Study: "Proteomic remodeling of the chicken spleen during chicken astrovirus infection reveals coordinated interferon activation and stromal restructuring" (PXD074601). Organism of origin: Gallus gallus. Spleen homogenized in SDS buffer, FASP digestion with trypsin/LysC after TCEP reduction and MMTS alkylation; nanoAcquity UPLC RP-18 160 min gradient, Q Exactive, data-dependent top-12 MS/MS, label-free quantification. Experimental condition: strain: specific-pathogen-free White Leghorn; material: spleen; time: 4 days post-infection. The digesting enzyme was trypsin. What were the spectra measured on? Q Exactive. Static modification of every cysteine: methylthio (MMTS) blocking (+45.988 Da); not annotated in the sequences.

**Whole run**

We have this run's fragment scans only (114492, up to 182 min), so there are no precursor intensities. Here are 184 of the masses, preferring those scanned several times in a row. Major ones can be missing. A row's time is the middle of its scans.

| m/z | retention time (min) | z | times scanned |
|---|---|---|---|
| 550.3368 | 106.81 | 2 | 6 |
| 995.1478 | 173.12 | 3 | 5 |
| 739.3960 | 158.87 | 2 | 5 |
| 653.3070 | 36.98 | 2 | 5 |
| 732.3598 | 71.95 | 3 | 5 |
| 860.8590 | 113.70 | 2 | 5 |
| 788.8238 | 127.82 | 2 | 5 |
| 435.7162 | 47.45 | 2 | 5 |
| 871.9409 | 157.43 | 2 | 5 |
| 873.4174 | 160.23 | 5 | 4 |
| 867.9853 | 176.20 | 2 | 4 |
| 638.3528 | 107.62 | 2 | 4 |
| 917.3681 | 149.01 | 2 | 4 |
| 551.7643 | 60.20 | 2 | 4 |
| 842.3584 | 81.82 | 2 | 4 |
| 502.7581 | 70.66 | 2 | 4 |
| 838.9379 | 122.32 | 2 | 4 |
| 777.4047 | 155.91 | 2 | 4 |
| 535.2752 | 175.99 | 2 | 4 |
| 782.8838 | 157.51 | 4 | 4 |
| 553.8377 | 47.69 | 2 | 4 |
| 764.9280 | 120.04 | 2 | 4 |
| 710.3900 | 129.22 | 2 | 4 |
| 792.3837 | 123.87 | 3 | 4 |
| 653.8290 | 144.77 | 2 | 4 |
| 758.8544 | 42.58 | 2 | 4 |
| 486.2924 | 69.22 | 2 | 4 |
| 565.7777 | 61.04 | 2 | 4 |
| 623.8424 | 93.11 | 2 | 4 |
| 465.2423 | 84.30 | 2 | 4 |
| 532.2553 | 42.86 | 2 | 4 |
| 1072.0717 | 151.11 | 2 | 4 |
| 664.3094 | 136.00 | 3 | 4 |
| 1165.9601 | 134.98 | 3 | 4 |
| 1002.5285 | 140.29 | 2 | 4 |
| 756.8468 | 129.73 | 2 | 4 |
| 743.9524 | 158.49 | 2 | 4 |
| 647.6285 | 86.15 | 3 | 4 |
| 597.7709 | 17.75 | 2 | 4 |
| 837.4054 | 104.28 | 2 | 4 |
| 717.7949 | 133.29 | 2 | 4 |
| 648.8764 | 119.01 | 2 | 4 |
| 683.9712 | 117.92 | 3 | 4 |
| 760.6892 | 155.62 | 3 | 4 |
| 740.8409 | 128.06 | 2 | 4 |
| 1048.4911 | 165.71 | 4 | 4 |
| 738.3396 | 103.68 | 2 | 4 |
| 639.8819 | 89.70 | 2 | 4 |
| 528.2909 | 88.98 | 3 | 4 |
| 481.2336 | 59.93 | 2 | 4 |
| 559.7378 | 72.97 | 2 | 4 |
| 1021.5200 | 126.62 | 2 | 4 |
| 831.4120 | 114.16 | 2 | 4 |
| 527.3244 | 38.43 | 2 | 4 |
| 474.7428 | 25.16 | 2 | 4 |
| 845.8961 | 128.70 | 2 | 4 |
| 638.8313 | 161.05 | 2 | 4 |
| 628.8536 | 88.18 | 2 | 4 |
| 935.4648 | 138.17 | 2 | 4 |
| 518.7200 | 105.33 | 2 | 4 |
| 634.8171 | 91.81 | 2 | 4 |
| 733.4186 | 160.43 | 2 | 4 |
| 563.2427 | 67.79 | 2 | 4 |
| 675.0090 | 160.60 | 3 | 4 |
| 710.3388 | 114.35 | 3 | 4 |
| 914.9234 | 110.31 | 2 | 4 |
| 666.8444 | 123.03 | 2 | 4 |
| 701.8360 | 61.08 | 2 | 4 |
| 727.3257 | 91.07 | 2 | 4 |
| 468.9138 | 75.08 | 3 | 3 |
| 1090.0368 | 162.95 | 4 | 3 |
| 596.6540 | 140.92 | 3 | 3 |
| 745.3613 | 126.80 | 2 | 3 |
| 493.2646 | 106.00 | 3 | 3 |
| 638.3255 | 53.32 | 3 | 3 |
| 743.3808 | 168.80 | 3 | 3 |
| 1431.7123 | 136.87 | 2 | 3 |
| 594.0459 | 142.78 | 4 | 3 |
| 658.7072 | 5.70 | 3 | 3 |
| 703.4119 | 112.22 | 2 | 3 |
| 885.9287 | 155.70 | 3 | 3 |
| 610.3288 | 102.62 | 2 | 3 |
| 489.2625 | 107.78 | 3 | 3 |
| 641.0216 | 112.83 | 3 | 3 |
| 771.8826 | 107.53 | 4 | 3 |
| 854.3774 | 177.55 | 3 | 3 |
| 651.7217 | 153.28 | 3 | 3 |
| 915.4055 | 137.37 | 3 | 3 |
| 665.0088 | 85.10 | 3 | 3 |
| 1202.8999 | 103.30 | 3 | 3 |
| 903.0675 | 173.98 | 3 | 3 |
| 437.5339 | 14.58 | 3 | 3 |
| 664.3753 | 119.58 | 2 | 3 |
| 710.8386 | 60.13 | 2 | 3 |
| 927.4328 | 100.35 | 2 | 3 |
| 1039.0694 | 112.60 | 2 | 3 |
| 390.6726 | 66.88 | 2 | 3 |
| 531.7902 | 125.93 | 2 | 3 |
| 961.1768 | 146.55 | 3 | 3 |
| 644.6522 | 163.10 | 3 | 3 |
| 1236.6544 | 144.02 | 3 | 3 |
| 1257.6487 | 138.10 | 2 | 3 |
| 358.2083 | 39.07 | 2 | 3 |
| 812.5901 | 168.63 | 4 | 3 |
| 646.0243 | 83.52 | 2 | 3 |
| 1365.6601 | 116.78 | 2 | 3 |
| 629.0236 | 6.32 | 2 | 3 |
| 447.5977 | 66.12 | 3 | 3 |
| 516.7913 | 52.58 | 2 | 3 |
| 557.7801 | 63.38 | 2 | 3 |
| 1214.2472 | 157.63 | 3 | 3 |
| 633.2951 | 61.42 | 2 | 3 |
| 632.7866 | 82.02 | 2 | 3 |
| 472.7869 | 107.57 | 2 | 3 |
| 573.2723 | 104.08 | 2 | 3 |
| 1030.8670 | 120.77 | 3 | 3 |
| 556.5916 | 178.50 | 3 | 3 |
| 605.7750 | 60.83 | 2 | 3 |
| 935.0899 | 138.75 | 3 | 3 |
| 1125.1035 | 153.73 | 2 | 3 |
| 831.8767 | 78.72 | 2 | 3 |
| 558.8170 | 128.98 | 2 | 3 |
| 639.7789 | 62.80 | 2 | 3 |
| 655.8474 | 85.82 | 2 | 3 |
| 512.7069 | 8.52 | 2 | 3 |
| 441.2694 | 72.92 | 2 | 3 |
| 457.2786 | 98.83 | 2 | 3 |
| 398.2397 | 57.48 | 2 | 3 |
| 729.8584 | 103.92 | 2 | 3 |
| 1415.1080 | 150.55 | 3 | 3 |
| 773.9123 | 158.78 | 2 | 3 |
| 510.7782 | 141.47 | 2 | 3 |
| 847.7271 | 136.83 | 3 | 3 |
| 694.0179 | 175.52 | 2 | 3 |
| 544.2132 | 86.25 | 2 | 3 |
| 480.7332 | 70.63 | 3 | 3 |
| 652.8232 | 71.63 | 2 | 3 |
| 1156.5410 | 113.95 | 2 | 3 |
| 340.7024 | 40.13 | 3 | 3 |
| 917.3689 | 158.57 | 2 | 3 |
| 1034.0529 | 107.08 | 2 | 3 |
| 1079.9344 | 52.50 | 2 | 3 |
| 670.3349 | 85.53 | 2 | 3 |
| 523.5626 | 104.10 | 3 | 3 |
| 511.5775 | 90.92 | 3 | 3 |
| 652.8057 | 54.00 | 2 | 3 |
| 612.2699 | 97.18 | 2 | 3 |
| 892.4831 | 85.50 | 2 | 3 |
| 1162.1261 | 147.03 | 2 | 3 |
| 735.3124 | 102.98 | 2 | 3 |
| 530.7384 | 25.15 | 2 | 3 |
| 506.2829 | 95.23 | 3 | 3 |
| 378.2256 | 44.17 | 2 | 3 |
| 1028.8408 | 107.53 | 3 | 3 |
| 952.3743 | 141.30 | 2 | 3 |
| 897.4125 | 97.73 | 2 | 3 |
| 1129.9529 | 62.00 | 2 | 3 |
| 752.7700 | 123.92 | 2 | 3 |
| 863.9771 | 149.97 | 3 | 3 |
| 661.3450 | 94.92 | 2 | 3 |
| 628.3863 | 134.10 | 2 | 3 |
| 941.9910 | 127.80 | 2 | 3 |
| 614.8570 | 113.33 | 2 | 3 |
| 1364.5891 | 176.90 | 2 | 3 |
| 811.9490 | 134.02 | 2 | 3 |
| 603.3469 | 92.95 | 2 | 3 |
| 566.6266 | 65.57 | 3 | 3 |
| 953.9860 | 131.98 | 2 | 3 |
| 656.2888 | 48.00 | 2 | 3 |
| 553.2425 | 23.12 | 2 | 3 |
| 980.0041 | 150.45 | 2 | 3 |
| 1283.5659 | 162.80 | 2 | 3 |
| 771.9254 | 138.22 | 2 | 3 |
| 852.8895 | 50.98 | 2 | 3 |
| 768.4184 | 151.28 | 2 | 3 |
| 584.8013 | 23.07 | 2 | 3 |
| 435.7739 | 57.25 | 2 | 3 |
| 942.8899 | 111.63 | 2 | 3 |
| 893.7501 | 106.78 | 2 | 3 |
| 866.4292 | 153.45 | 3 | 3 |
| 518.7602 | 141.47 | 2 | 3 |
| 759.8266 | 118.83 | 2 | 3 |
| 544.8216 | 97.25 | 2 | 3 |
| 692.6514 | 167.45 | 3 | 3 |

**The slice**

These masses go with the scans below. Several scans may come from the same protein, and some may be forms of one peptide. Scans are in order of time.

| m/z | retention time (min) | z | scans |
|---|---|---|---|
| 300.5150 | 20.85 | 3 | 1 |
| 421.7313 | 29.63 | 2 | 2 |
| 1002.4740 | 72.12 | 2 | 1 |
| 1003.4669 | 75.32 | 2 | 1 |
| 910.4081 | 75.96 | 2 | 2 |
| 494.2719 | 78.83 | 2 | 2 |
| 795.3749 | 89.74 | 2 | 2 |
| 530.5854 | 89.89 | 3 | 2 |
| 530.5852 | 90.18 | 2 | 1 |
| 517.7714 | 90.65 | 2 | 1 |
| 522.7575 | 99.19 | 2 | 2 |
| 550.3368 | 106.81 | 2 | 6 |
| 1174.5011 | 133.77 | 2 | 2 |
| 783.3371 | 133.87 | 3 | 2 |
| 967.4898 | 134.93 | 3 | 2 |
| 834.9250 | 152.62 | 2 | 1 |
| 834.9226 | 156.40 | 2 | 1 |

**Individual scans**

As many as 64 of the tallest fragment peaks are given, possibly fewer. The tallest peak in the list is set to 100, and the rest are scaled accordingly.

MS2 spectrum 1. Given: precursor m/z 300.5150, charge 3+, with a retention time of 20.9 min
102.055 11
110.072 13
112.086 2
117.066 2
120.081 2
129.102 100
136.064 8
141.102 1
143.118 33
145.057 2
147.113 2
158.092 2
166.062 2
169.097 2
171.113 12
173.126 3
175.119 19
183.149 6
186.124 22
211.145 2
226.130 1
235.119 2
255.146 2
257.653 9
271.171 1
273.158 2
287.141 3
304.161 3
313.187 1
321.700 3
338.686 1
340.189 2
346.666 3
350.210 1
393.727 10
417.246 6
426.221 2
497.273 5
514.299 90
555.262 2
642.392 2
Putative peptide: ISGKPIER
Confidence: confident
Protein: Annexin (Q6B344)
Peak labels: 102.06 (E immonium), 112.09 (R-17 immonium), 158.09 (y1-17), 173.13 (a2), 175.12 (y1), 255.15 (SGK-18 internal), 257.65 (y4(2+)), 273.16 (SGK internal), 304.16 (y2), 313.19 (y5-17(2+)), 321.70 (y5(2+)), 340.19 (PIE internal), 350.21 (y6(2+)), 393.73 (y7(2+)), 417.25 (y3), 497.27 (y4-17), 514.30 (y4), 642.39 (y5)

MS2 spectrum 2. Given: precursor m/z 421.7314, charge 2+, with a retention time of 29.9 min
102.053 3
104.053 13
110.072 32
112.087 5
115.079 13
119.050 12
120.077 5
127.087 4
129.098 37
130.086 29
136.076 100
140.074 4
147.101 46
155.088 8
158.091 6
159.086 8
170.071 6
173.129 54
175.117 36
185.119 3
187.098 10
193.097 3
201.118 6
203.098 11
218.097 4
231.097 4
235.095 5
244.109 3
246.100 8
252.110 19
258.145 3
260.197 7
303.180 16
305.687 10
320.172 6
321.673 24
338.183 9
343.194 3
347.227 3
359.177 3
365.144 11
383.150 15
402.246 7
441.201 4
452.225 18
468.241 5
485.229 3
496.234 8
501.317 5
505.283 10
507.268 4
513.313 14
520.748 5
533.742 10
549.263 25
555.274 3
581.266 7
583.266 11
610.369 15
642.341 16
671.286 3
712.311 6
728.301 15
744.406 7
Putative peptide: SLHNMIK
Confidence: fairly confident
Protein: Annexin (Q6B344)
Peak labels: 104.05 (M immonium), 110.07 (H immonium), 130.09 (y1-17), 173.13 (a2), 260.20 (y2), 320.17 (b3-18), 321.67 (y5(2+)), 338.18 (b3), 359.18 (NMI internal), 383.15 (HNM internal), 452.23 (b4), 496.23 (LHNM internal), 505.28 (y4), 555.27 (a5), 583.27 (b5), 642.34 (y5)

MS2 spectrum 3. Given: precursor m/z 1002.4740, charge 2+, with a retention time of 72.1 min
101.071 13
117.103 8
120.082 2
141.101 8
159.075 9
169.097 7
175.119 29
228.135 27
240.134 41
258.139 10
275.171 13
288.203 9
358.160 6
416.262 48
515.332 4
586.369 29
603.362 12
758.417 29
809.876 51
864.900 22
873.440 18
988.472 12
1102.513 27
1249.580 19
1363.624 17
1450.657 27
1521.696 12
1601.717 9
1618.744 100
Putative peptide: GTVQPASNFNDDGDAQVLR
Confidence: confident
Protein: Annexin (Q6B344)
Peak labels: 101.07 (Q immonium), 120.08 (F immonium), 141.10 (PA-28 internal), 159.08 (b2), 169.10 (PA internal), 175.12 (y1), 228.14 (VQ internal), 240.13 (b3-18), 288.20 (y2), 515.33 (y4), 586.37 (y5), 758.42 (y7), 809.88 (y15(2+)), 864.90 (y16-18(2+)), 873.44 (y8), 988.47 (y9), 1102.51 (y10), 1249.58 (y11), 1363.62 (y12), 1450.66 (y13), 1521.70 (y14), 1601.72 (y15-17), 1618.74 (y15)

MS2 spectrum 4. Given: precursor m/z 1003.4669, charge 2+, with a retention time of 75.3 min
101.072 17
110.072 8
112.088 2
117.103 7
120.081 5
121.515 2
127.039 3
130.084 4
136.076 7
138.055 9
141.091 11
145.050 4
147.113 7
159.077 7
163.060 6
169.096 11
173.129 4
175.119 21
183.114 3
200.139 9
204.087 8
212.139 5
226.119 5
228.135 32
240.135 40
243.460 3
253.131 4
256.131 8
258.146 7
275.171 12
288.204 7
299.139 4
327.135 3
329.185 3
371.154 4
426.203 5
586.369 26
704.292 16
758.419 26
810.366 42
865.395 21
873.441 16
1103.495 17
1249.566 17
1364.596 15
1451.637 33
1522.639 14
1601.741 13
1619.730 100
Putative peptide: GTVQPASNFN[Deamidated]DDGDAQVLR selected as M+1
Confidence: tentative
Could also be: GTVQPASN[Deamidated]FNDDGDAQVLR selected as M+1 (tentative)
Protein: Annexin (Q6B344)
Peak labels for the leading candidate: 101.07 (Q immonium), 112.09 (R-17 immonium), 120.08 (F immonium), 159.08 (b2), 169.10 (PA internal), 175.12 (y1), 200.14 (VQ-28 internal), 226.12 (QP internal), 228.14 (VQ internal), 240.14 (b3-18), 256.13 (PAS internal), 258.15 (b3), 288.20 (y2), 586.37 (y5), 758.42 (y7), 810.37 (y15(2+)), 865.40 (y16-18(2+)), 873.44 (y8), 1103.50 (y10), 1364.60 (y12), 1451.64 (y13), 1601.74 (y15-18), 1619.73 (y15)

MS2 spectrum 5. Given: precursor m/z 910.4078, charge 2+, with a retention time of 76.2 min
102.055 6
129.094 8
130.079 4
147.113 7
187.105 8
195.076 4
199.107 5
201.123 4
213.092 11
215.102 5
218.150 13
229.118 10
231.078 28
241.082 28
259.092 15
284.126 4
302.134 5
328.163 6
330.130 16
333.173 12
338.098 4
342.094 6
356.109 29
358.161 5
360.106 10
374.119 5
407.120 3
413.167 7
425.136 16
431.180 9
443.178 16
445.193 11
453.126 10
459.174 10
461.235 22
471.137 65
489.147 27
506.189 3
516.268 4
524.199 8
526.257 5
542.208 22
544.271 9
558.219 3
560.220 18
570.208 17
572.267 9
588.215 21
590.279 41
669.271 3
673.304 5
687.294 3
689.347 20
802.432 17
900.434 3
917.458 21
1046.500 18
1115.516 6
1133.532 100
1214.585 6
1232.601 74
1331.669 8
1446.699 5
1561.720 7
Putative peptide: EEDDVVSEDLVEQDAK
Confidence: confident
Protein: Annexin (Q6B344)
Peak labels: 102.06 (a1), 147.11 (y1), 201.12 (y2-17), 215.10 (DV internal), 218.15 (y2), 229.12 (DL internal), 241.08 (b2-18), 259.09 (b2), 330.13 (DDV internal), 333.17 (y3), 342.09 (EDD-18 internal), 356.11 (b3-18), 358.16 (EDL internal), 360.11 (EDD internal), 374.12 (b3), 431.18 (VSED internal), 445.19 (SEDL internal), 459.17 (EDDV internal), 461.24 (y4), 471.14 (b4-18), 489.15 (b4), 560.22 (a5), 570.21 (b5-18), 572.27 (y5-18), 588.22 (b5), 590.28 (y5), 669.27 (b6-18), 689.35 (y6), 802.43 (y7), 900.43 (y8-17), 917.46 (y8), 1046.50 (y9), 1115.52 (y10-18), 1133.53 (y10), 1214.59 (y11-18), 1232.60 (y11), 1331.67 (y12), 1446.70 (y13), 1561.72 (y14)

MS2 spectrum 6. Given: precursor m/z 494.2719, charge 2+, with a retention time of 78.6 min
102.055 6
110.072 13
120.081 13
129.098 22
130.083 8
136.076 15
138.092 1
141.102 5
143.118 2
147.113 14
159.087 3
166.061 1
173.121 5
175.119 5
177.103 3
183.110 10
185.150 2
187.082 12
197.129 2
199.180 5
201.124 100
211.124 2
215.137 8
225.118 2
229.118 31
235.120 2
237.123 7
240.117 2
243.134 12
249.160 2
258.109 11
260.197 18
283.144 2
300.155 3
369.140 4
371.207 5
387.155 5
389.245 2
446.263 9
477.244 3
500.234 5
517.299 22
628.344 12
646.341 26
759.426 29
Putative peptide: DLLEAGELK
Confidence: confident
Protein: Annexin (Q6B344)
Peak labels: 102.06 (E immonium), 147.11 (y1), 201.12 (a2), 229.12 (b2), 243.13 (LE internal), 258.11 (EAG internal), 260.20 (y2), 300.16 (GEL internal), 371.21 (y7-18(2+)), 446.26 (y4), 517.30 (y5), 646.34 (y6), 759.43 (y7)

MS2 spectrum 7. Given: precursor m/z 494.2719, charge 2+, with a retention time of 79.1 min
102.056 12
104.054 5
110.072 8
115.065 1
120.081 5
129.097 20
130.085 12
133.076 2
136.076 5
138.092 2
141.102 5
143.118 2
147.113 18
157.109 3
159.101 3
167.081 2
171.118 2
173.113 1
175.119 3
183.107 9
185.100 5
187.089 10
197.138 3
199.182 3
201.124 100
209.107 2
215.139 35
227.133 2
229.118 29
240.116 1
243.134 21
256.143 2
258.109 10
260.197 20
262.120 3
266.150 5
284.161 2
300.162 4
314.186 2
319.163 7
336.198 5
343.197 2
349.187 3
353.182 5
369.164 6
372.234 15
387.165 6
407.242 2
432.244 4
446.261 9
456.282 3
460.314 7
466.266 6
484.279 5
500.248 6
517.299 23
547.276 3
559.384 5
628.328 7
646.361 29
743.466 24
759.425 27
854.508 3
The same precursor as scan 6. The peaks in common include scan 6's b2, y1, y2, y4, y5 and y7.
Putative peptide: DLLEAGELK
Confidence: fairly confident
Protein: Annexin (Q6B344)
Peak labels: 102.06 (E immonium), 130.09 (y1-17), 147.11 (y1), 201.12 (a2), 215.14 (LE-28 internal), 229.12 (b2), 243.13 (LE internal), 258.11 (EAG internal), 260.20 (y2), 446.26 (y4), 517.30 (y5), 628.33 (y6-18), 759.43 (y7)

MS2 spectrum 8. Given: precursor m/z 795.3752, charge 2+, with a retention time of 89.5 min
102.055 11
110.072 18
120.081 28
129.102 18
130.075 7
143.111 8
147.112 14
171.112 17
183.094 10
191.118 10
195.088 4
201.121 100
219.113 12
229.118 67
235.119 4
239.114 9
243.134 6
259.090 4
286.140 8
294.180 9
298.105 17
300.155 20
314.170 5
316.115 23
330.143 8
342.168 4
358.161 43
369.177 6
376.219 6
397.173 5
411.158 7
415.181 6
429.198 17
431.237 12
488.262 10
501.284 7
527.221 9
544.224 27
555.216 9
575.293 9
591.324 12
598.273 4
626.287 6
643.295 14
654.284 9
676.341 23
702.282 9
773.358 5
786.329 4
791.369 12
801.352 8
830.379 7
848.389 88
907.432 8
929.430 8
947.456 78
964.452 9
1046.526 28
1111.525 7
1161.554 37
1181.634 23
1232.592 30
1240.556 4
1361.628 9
Putative peptide: DLEADVVGDTSGHFK
Confidence: confident
Protein: Annexin (Q6B344)
Peak labels: 102.06 (E immonium), 110.07 (H immonium), 120.08 (F immonium), 129.10 (y1-18), 147.11 (y1), 195.09 (GH internal), 201.12 (a2), 229.12 (b2), 243.13 (LE internal), 286.14 (ADV internal), 294.18 (y2), 298.11 (EAD-18 internal), 314.17 (LEA internal), 316.12 (EAD internal), 358.16 (b3), 415.18 (EADV internal), 429.20 (b4), 431.24 (y3), 488.26 (y4), 544.22 (b5), 575.29 (y5), 643.30 (b6), 676.34 (y6), 773.36 (y7-18), 791.37 (y7), 830.38 (y8-18), 848.39 (y8), 947.46 (y9), 1046.53 (y10), 1161.55 (y11), 1232.59 (y12), 1361.63 (y13)

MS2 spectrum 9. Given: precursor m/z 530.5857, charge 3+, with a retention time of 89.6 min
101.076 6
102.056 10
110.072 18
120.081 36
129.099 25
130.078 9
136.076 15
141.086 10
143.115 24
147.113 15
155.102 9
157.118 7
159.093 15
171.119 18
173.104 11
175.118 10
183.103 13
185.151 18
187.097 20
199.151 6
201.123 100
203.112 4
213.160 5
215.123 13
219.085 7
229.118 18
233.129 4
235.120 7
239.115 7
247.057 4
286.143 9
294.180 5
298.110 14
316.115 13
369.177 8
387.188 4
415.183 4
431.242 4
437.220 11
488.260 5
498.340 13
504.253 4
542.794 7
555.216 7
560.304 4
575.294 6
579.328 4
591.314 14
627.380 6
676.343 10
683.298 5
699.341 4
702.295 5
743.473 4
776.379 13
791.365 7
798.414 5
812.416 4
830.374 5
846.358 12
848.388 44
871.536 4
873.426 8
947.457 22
The same neutral mass as scan 8, at another charge and at about the same time. The peaks in common include that scan's y2, y3, y4, y5, y6, y7, y8 and y9.
Putative peptide: DLEADVVGDTSGHFK
Confidence: confident
Protein: Annexin (Q6B344)
Peak labels: 102.06 (E immonium), 110.07 (H immonium), 120.08 (F immonium), 147.11 (y1), 201.12 (a2), 229.12 (b2), 294.18 (y2), 316.12 (EAD internal), 387.19 (y7-18(2+)), 415.18 (EADV internal), 431.24 (y3), 488.26 (y4), 575.29 (y5), 676.34 (y6), 791.37 (y7), 830.37 (y8-18), 848.39 (y8), 947.46 (y9)

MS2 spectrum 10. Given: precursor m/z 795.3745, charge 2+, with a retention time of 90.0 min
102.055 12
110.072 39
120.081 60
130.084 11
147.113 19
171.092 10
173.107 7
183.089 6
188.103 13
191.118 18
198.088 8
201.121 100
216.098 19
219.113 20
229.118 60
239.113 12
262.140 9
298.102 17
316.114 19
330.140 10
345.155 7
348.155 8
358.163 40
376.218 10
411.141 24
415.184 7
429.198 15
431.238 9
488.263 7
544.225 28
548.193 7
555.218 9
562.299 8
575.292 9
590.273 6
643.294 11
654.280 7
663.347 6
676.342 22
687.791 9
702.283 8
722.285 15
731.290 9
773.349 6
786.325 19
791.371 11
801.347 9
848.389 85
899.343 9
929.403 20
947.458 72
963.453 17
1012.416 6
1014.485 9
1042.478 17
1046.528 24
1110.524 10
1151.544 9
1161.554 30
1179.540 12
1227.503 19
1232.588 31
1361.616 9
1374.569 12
The same neutral mass as scan 9, at another charge and at about the same time. Shared peaks include scan 9's y1, y3, y4, y5, y6, y7, y8 and y9.
Putative peptide: DLEADVVGDTSGHFK
Confidence: confident
Protein: Annexin (Q6B344)
Peak labels: 102.06 (E immonium), 110.07 (H immonium), 120.08 (F immonium), 130.08 (y1-17), 147.11 (y1), 201.12 (a2), 229.12 (b2), 298.10 (EAD-18 internal), 316.11 (EAD internal), 358.16 (b3), 415.18 (EADV internal), 429.20 (b4), 431.24 (y3), 488.26 (y4), 544.23 (b5), 575.29 (y5), 643.29 (b6), 676.34 (y6), 791.37 (y7), 848.39 (y8), 947.46 (y9), 1046.53 (y10), 1161.55 (y11), 1232.59 (y12)
Looks chimeric with: FAEEFGNETWGATK (2+, m/z 793.86): 219.11 (b2), 348.16 (b3), 376.22 (y4), 562.30 (y5), 663.35 (y6), 963.45 (y9), 1110.52 (y10)

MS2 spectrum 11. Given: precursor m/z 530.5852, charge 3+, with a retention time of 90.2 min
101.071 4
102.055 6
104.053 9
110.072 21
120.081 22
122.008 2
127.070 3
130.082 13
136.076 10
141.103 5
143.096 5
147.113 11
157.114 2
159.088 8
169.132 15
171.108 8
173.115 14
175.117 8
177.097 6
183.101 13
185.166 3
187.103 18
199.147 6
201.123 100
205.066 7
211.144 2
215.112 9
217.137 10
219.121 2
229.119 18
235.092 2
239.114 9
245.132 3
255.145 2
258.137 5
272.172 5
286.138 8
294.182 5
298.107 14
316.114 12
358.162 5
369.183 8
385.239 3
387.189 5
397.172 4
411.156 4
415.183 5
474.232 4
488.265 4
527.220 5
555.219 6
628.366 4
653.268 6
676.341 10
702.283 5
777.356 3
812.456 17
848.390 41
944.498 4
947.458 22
The same neutral mass as scan 10, at another charge and at about the same time. The peaks in common include that scan's b2, b3, y1, y4, y6, y8 and y9.
Putative peptide: DLEADVVGDTSGHFK
Confidence: confident
Protein: Annexin (Q6B344)
Peak labels: 102.06 (E immonium), 110.07 (H immonium), 120.08 (F immonium), 147.11 (y1), 201.12 (a2), 229.12 (b2), 286.14 (ADV internal), 294.18 (y2), 316.11 (EAD internal), 358.16 (b3), 415.18 (EADV internal), 474.23 (y9(2+)), 488.27 (y4), 676.34 (y6), 848.39 (y8), 947.46 (y9)

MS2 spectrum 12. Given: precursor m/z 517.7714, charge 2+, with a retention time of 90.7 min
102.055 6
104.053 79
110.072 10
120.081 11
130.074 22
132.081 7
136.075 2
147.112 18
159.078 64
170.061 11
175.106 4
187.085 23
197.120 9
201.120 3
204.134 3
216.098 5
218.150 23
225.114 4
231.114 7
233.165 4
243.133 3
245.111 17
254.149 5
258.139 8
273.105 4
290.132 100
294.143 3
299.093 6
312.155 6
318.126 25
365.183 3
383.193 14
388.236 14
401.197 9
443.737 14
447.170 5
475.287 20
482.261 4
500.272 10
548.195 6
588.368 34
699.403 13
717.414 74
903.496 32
Putative peptide: MWELSAVAK
Confidence: confident
Protein: Annexin (Q6B344)
Peak labels: 102.06 (E immonium), 104.05 (M immonium), 147.11 (y1), 159.08 (SA internal), 201.12 (y2-17), 218.15 (y2), 243.13 (EL internal), 290.13 (a2), 318.13 (b2), 443.74 (y8-17(2+)), 447.17 (b3), 475.29 (y5), 588.37 (y6), 699.40 (y7-18), 717.41 (y7), 903.50 (y8)

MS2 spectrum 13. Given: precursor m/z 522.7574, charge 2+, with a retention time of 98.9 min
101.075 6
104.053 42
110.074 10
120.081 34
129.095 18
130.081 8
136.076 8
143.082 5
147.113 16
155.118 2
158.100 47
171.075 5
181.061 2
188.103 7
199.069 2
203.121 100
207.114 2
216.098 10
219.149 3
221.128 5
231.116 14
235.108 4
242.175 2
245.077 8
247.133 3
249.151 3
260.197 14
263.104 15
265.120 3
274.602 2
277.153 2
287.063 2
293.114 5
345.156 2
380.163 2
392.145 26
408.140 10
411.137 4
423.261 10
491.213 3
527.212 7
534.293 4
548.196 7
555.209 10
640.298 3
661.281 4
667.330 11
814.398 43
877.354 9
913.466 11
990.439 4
Putative peptide: MVFDEYLK
Confidence: confident
Protein: Annexin (Q6B344)
Peak labels: 104.05 (M immonium), 120.08 (F immonium), 136.08 (Y immonium), 147.11 (y1), 203.12 (a2), 231.12 (b2), 235.11 (FD-28 internal), 245.08 (DE internal), 260.20 (y2), 263.10 (FD internal), 265.12 (EY-28 internal), 277.15 (YL internal), 293.11 (EY internal), 392.15 (FDE internal), 408.14 (DEY internal), 423.26 (y3), 491.21 (VFDE internal), 534.29 (y4-18), 555.21 (FDEY internal), 667.33 (y5), 814.40 (y6), 913.47 (y7)
Looks chimeric with: NTFSQLSELHCDK (3+, m/z 523.23): 216.10 (b2), 411.14 (y3), 548.20 (y4), 661.28 (y5), 877.35 (y7), 990.44 (y8)

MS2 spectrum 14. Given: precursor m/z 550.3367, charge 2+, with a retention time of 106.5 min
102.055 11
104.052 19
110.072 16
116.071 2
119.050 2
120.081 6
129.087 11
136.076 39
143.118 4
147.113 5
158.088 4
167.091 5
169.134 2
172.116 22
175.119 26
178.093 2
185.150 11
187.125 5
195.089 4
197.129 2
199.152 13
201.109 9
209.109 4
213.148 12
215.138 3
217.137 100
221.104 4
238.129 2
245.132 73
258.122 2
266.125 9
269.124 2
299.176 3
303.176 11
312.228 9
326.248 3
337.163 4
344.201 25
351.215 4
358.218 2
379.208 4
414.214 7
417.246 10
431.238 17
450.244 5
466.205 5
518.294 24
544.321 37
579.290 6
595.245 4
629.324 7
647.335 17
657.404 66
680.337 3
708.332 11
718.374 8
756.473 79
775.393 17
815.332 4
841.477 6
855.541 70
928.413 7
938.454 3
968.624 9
Putative peptide: MLVVLLQGAR
Confidence: confident
Protein: Annexin (Q6B344)
Peak labels: 104.05 (M immonium), 175.12 (y1), 217.14 (a2), 245.13 (b2), 303.18 (y3), 312.23 (LVV internal), 344.20 (b3), 414.21 (y4-17), 431.24 (y4), 544.32 (y5), 657.40 (y6), 756.47 (y7), 855.54 (y8), 968.62 (y9)
Looks chimeric with: IAGHAEEYGAETLER (3+, m/z 549.27): 379.21 (b4), 417.25 (y3), 450.24 (b5), 518.29 (y4), 579.29 (b6), 647.34 (y5), 708.33 (b7), 718.37 (y6), 775.39 (y7), 928.41 (b9), 938.45 (y8)

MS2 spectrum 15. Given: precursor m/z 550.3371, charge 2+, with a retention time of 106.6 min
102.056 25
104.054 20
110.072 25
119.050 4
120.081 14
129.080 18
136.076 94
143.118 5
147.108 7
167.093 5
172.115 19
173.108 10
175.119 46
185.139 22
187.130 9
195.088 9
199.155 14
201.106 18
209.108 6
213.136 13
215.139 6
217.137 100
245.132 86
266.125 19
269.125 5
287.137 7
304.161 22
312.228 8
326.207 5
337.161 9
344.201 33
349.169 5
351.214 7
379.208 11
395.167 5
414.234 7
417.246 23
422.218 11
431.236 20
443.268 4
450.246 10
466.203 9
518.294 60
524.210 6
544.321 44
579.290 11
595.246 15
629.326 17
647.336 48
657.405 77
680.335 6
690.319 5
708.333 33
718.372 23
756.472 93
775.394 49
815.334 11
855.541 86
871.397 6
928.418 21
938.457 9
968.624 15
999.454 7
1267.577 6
Same precursor as scan 14 and at about the same time. Shared peaks include scan 14's b3, y1, y4, y5, y6, y7, y8 and y9.
Putative peptide: MLVVLLQGAR
Confidence: confident
Protein: Annexin (Q6B344)
Peak labels: 104.05 (M immonium), 175.12 (y1), 217.14 (a2), 245.13 (b2), 312.23 (LVV internal), 344.20 (b3), 431.24 (y4), 443.27 (b4), 544.32 (y5), 657.41 (y6), 756.47 (y7), 855.54 (y8), 968.62 (y9)
Looks chimeric with: IAGHAEEYGAETLER (3+, m/z 549.27): 304.16 (y2), 379.21 (b4), 417.25 (y3), 450.25 (b5), 518.29 (y4), 579.29 (b6), 647.34 (y5), 708.33 (b7), 718.37 (y6), 775.39 (y7), 871.40 (b8), 928.42 (b9), 938.46 (y8), 999.45 (b10), 1267.58 (y11)

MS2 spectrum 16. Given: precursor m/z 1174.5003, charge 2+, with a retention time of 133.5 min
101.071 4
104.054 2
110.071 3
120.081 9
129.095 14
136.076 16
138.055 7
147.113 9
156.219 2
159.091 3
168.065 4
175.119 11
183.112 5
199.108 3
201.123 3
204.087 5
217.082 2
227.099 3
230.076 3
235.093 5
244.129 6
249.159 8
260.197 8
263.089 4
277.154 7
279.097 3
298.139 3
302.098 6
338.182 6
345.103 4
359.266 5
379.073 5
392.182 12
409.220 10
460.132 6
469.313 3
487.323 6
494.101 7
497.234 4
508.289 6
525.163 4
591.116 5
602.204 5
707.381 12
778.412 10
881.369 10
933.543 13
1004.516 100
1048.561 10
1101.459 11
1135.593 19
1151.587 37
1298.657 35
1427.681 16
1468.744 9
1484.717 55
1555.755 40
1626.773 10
Putative peptide: LCGGDDDAAGEFFPEAAQVAYR
Confidence: confident
Protein: Annexin (Q6B344)
Peak labels: 101.07 (Q immonium), 120.08 (F immonium), 136.08 (Y immonium), 175.12 (y1), 230.08 (GGD internal), 235.09 (a2), 263.09 (b2), 298.14 (PEA internal), 302.10 (b3-18), 338.18 (y2), 345.10 (GGDD internal), 379.07 (CGGD internal), 409.22 (y3), 497.23 (PEAAQ internal), 508.29 (y4), 707.38 (y6), 778.41 (y7), 1004.52 (y9), 1151.59 (y10), 1298.66 (y11), 1427.68 (y12), 1484.72 (y13), 1555.76 (y14), 1626.77 (y15)

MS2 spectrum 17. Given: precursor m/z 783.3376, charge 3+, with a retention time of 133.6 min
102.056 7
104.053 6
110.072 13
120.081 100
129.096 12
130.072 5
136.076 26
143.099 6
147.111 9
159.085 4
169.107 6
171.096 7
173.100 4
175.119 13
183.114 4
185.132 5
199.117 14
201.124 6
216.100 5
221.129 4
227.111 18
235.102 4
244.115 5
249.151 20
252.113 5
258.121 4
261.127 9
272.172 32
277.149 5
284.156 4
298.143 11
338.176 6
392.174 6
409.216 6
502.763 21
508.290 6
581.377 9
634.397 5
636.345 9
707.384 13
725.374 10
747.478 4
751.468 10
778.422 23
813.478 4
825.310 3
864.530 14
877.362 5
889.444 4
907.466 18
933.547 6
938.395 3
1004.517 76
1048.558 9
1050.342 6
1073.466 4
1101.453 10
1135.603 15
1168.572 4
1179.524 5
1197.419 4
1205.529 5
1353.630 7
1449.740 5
Same neutral mass as scan 16, at another charge and at about the same time. The peaks in common include scan 16's y1, y3, y4, y6, y7 and y9.
Putative peptide: LCGGDDDAAGEFFPEAAQVAYR
Confidence: confident
Protein: Annexin (Q6B344)
Peak labels: 102.06 (E immonium), 120.08 (F immonium), 136.08 (Y immonium), 175.12 (y1), 409.22 (y3), 502.76 (y9(2+)), 508.29 (y4), 636.35 (y5), 707.38 (y6), 778.42 (y7), 889.44 (y8-18), 907.47 (y8), 1004.52 (y9), 1050.34 (b11), 1197.42 (b12)

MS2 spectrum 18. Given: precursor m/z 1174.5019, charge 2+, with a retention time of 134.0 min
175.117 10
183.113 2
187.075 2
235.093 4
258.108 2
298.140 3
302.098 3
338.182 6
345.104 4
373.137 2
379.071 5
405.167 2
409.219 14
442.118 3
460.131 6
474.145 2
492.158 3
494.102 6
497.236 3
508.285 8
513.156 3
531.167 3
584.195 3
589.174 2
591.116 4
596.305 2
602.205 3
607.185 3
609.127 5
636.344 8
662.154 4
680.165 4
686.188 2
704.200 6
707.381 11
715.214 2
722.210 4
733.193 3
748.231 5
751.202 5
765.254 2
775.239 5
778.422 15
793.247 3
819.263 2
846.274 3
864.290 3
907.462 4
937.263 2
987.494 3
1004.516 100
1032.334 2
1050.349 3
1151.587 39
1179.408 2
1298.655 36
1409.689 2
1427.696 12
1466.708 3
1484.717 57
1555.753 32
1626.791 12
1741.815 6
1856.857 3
Same neutral mass as scan 17, at another charge and at about the same time. Recurring here: that scan's y1, y3, y4, y5, y6, y7, y8 and y9.
Putative peptide: LCGGDDDAAGEFFPEAAQVAYR
Confidence: confident
Protein: Annexin (Q6B344)
Peak labels: 175.12 (y1), 235.09 (a2), 258.11 (DAA internal), 298.14 (PEA internal), 302.10 (b3-18), 338.18 (y2), 345.10 (GGDD internal), 373.14 (DDAA internal), 379.07 (CGGD internal), 409.22 (y3), 474.15 (b5-18), 492.16 (b5), 497.24 (PEAAQ internal), 508.29 (y4), 589.17 (b6-18), 596.31 (PEAAQV internal), 607.19 (b6), 636.34 (y5), 704.20 (b7-18), 707.38 (y6), 722.21 (b7), 765.25 (a8), 775.24 (b8-18), 778.42 (y7), 793.25 (b8), 846.27 (b9-18), 864.29 (b9), 907.46 (y8), 987.49 (y9-17), 1004.52 (y9), 1032.33 (b11-18), 1050.35 (b11), 1151.59 (y10), 1179.41 (b12-18), 1298.66 (y11), 1409.69 (y12-18), 1427.70 (y12), 1466.71 (y13-18), 1484.72 (y13), 1555.75 (y14), 1626.79 (y15), 1741.82 (y16), 1856.86 (y17)

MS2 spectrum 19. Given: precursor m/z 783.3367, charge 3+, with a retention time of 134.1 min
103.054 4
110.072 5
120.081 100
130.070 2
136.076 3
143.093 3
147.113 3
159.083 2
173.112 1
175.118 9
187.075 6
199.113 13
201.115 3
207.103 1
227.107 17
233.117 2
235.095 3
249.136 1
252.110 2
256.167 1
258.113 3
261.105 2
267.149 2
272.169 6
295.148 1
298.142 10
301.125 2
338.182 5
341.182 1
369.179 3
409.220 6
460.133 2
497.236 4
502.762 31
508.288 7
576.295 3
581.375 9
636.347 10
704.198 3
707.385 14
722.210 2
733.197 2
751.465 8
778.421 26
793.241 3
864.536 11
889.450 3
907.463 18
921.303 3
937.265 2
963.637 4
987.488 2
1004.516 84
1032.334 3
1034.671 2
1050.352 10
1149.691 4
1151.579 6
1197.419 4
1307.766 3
The same neutral mass as scan 18, at another charge and at about the same time. The peaks in common include scan 18's y3, y4, y5, y6, y7, y8, y9 and y10.
Putative peptide: LCGGDDDAAGEFFPEAAQVAYR
Confidence: confident
Protein: Annexin (Q6B344)
Peak labels: 120.08 (F immonium), 136.08 (Y immonium), 175.12 (y1), 235.10 (a2), 298.14 (PEA internal), 338.18 (y2), 369.18 (PEAA internal), 409.22 (y3), 497.24 (PEAAQ internal), 502.76 (y9(2+)), 508.29 (y4), 576.30 (y10(2+)), 636.35 (y5), 704.20 (b7-18), 707.39 (y6), 722.21 (b7), 778.42 (y7), 889.45 (y8-18), 907.46 (y8), 921.30 (b10), 987.49 (y9-17), 1004.52 (y9), 1032.33 (b11-18), 1050.35 (b11), 1151.58 (y10), 1197.42 (b12)

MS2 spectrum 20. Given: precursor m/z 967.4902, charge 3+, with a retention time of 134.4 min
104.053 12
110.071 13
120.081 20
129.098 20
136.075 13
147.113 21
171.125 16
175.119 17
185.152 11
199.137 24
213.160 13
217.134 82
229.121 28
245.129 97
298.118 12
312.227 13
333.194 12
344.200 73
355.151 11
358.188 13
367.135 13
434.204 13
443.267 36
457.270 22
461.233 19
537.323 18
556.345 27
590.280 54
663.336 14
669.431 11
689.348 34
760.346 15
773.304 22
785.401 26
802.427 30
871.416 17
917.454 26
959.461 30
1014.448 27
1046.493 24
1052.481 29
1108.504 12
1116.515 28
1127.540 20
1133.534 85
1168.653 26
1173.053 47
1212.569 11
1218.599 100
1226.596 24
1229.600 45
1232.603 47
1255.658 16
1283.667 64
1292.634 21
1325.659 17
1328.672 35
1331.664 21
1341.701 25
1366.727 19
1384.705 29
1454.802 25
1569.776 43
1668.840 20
Compared with scan 5, this peptide measures about 1080.65 Da heavier. The peaks in common include scan 5's y5, y6, y7, y8, y9, y10, y11 and y12. Moved by the same mass: that scan's b4 to 1569.78 (b14 here), b5 to 1668.84 (b15 here).
Putative peptide: MLVVLLQGAREEDDVVSEDLVEQDAK
Confidence: confident
Protein: Annexin (Q6B344)
Peak labels: 104.05 (M immonium), 147.11 (y1), 213.16 (LV internal), 217.13 (a2), 245.13 (b2), 312.23 (LVV internal), 344.20 (b3), 443.27 (b4), 461.23 (y4), 556.35 (b5), 590.28 (y5), 669.43 (b6), 689.35 (y6), 785.40 (b14(2+)), 802.43 (y7), 917.45 (y8), 1046.49 (y9), 1052.48 (y19(2+)), 1116.52 (y20(2+)), 1133.53 (y10), 1173.05 (y21(2+)), 1229.60 (y22(2+)), 1232.60 (y11), 1328.67 (y24(2+)), 1331.66 (y12), 1569.78 (b14), 1668.84 (b15)

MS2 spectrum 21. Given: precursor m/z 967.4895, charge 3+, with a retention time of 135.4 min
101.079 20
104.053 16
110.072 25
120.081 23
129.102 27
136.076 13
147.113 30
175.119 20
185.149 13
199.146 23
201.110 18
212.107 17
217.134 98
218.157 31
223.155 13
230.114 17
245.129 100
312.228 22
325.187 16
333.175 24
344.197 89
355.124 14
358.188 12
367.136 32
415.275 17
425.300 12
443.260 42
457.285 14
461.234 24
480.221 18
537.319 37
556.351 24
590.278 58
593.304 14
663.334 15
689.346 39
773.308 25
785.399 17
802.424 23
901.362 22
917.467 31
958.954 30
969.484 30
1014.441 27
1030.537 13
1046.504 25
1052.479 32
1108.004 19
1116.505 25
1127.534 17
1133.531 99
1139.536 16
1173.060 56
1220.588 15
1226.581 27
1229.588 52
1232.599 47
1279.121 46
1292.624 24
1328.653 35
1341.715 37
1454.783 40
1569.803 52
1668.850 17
Same precursor as scan 20. Shared peaks include that scan's y9, y10, y11, y19(2+), y20(2+), y21(2+), y22(2+) and y24(2+).
Putative peptide: MLVVLLQGAREEDDVVSEDLVEQDAK
Confidence: confident
Protein: Annexin (Q6B344)
Peak labels: 104.05 (M immonium), 129.10 (y1-18), 147.11 (y1), 217.13 (a2), 245.13 (b2), 312.23 (LVV internal), 333.18 (y3), 344.20 (b3), 415.28 (a4), 443.26 (b4), 461.23 (y4), 556.35 (b5), 590.28 (y5), 689.35 (y6), 785.40 (b14(2+)), 802.42 (y7), 917.47 (y8), 1046.50 (y9), 1052.48 (y19(2+)), 1108.00 (y20-17(2+)), 1116.51 (y20(2+)), 1133.53 (y10), 1173.06 (y21(2+)), 1220.59 (y22-18(2+)), 1229.59 (y22(2+)), 1232.60 (y11), 1279.12 (y23(2+)), 1328.65 (y24(2+)), 1454.78 (b13), 1569.80 (b14), 1668.85 (b15)

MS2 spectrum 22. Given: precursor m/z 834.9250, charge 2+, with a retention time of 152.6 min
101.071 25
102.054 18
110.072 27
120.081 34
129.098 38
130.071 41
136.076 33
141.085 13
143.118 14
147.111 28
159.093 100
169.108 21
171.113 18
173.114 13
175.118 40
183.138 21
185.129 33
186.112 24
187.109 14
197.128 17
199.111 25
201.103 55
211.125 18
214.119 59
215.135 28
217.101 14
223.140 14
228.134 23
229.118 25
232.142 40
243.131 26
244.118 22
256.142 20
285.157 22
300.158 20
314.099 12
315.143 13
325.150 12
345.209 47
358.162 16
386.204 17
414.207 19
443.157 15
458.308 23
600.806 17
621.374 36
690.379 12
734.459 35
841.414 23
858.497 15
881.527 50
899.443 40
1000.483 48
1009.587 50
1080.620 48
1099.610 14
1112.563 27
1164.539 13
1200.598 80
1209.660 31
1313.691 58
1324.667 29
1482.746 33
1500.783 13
Putative peptide: WGTDEAQFIYILGR
Confidence: confident
Protein: Annexin (Q6B344)
Peak labels: 101.07 (Q immonium), 102.05 (E immonium), 120.08 (F immonium), 136.08 (Y immonium), 159.09 (W immonium), 175.12 (y1), 232.14 (y2), 458.31 (y4), 621.37 (y5), 734.46 (y6), 881.53 (y7), 1009.59 (y8), 1080.62 (y9), 1209.66 (y10), 1324.67 (y11), 1482.75 (y13)

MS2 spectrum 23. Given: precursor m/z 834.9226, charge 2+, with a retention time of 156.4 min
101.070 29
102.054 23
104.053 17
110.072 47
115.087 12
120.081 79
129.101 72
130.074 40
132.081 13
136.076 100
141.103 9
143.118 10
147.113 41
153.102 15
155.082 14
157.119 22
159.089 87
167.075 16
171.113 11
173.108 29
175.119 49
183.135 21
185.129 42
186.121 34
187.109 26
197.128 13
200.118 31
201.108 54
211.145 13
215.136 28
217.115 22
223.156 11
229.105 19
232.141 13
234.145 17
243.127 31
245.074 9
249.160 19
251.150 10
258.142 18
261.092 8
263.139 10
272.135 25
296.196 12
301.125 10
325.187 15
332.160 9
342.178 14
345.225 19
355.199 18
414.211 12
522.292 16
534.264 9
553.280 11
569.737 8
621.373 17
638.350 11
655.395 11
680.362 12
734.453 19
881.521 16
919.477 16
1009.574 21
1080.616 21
Same precursor as scan 22, but 4 min later. Recurring here: that scan's y1, y2, y5, y6, y7, y8 and y9.
Putative peptide: WGTDEAQFIYILGR
Confidence: confident
Protein: Annexin (Q6B344)
Peak labels: 101.07 (Q immonium), 102.05 (E immonium), 120.08 (F immonium), 136.08 (Y immonium), 159.09 (W immonium), 175.12 (y1), 232.14 (y2), 345.23 (y3), 621.37 (y5), 734.45 (y6), 881.52 (y7), 1009.57 (y8), 1080.62 (y9)

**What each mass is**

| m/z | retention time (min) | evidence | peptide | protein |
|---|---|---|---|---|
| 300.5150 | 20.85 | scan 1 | ISGKPIER | Annexin (Q6B344) |
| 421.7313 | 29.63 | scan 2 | SLHNMIK | Annexin (Q6B344) |
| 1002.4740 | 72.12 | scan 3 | GTVQPASNFNDDGDAQVLR | Annexin (Q6B344) |
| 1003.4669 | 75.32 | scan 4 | GTVQPASNFN[Deamidated]DDGDAQVLR selected as M+1 (uncertain) | Annexin (Q6B344) |
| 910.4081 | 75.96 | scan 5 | EEDDVVSEDLVEQDAK | Annexin (Q6B344) |
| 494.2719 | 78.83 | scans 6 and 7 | DLLEAGELK | Annexin (Q6B344) |
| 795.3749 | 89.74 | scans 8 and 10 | DLEADVVGDTSGHFK | Annexin (Q6B344) |
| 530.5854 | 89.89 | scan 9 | DLEADVVGDTSGHFK | Annexin (Q6B344) |
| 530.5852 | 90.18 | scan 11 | DLEADVVGDTSGHFK | Annexin (Q6B344) |
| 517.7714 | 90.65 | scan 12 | MWELSAVAK | Annexin (Q6B344) |
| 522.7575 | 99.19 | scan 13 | MVFDEYLK | Annexin (Q6B344) |
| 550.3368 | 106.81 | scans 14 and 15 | MLVVLLQGAR | Annexin (Q6B344) |
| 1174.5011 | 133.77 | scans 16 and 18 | LCGGDDDAAGEFFPEAAQVAYR | Annexin (Q6B344) |
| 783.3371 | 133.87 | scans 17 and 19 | LCGGDDDAAGEFFPEAAQVAYR | Annexin (Q6B344) |
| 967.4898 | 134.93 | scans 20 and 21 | MLVVLLQGAREEDDVVSEDLVEQDAK | Annexin (Q6B344) |
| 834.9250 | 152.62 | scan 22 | WGTDEAQFIYILGR | Annexin (Q6B344) |
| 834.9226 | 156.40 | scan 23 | WGTDEAQFIYILGR | Annexin (Q6B344) |

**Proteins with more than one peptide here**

- Scans 1, 2, 3, 4, 5, 6, 7, 8, 9, 10, 11, 12, 13, 14, 15, 16, 17, 18, 19, 20, 21, 22 and 23: 12 peptides of Annexin (Q6B344). These scans cover residues 139-153, 155-203, 211-226, 298-304, 318-348 and 353-371 of its 672 residues.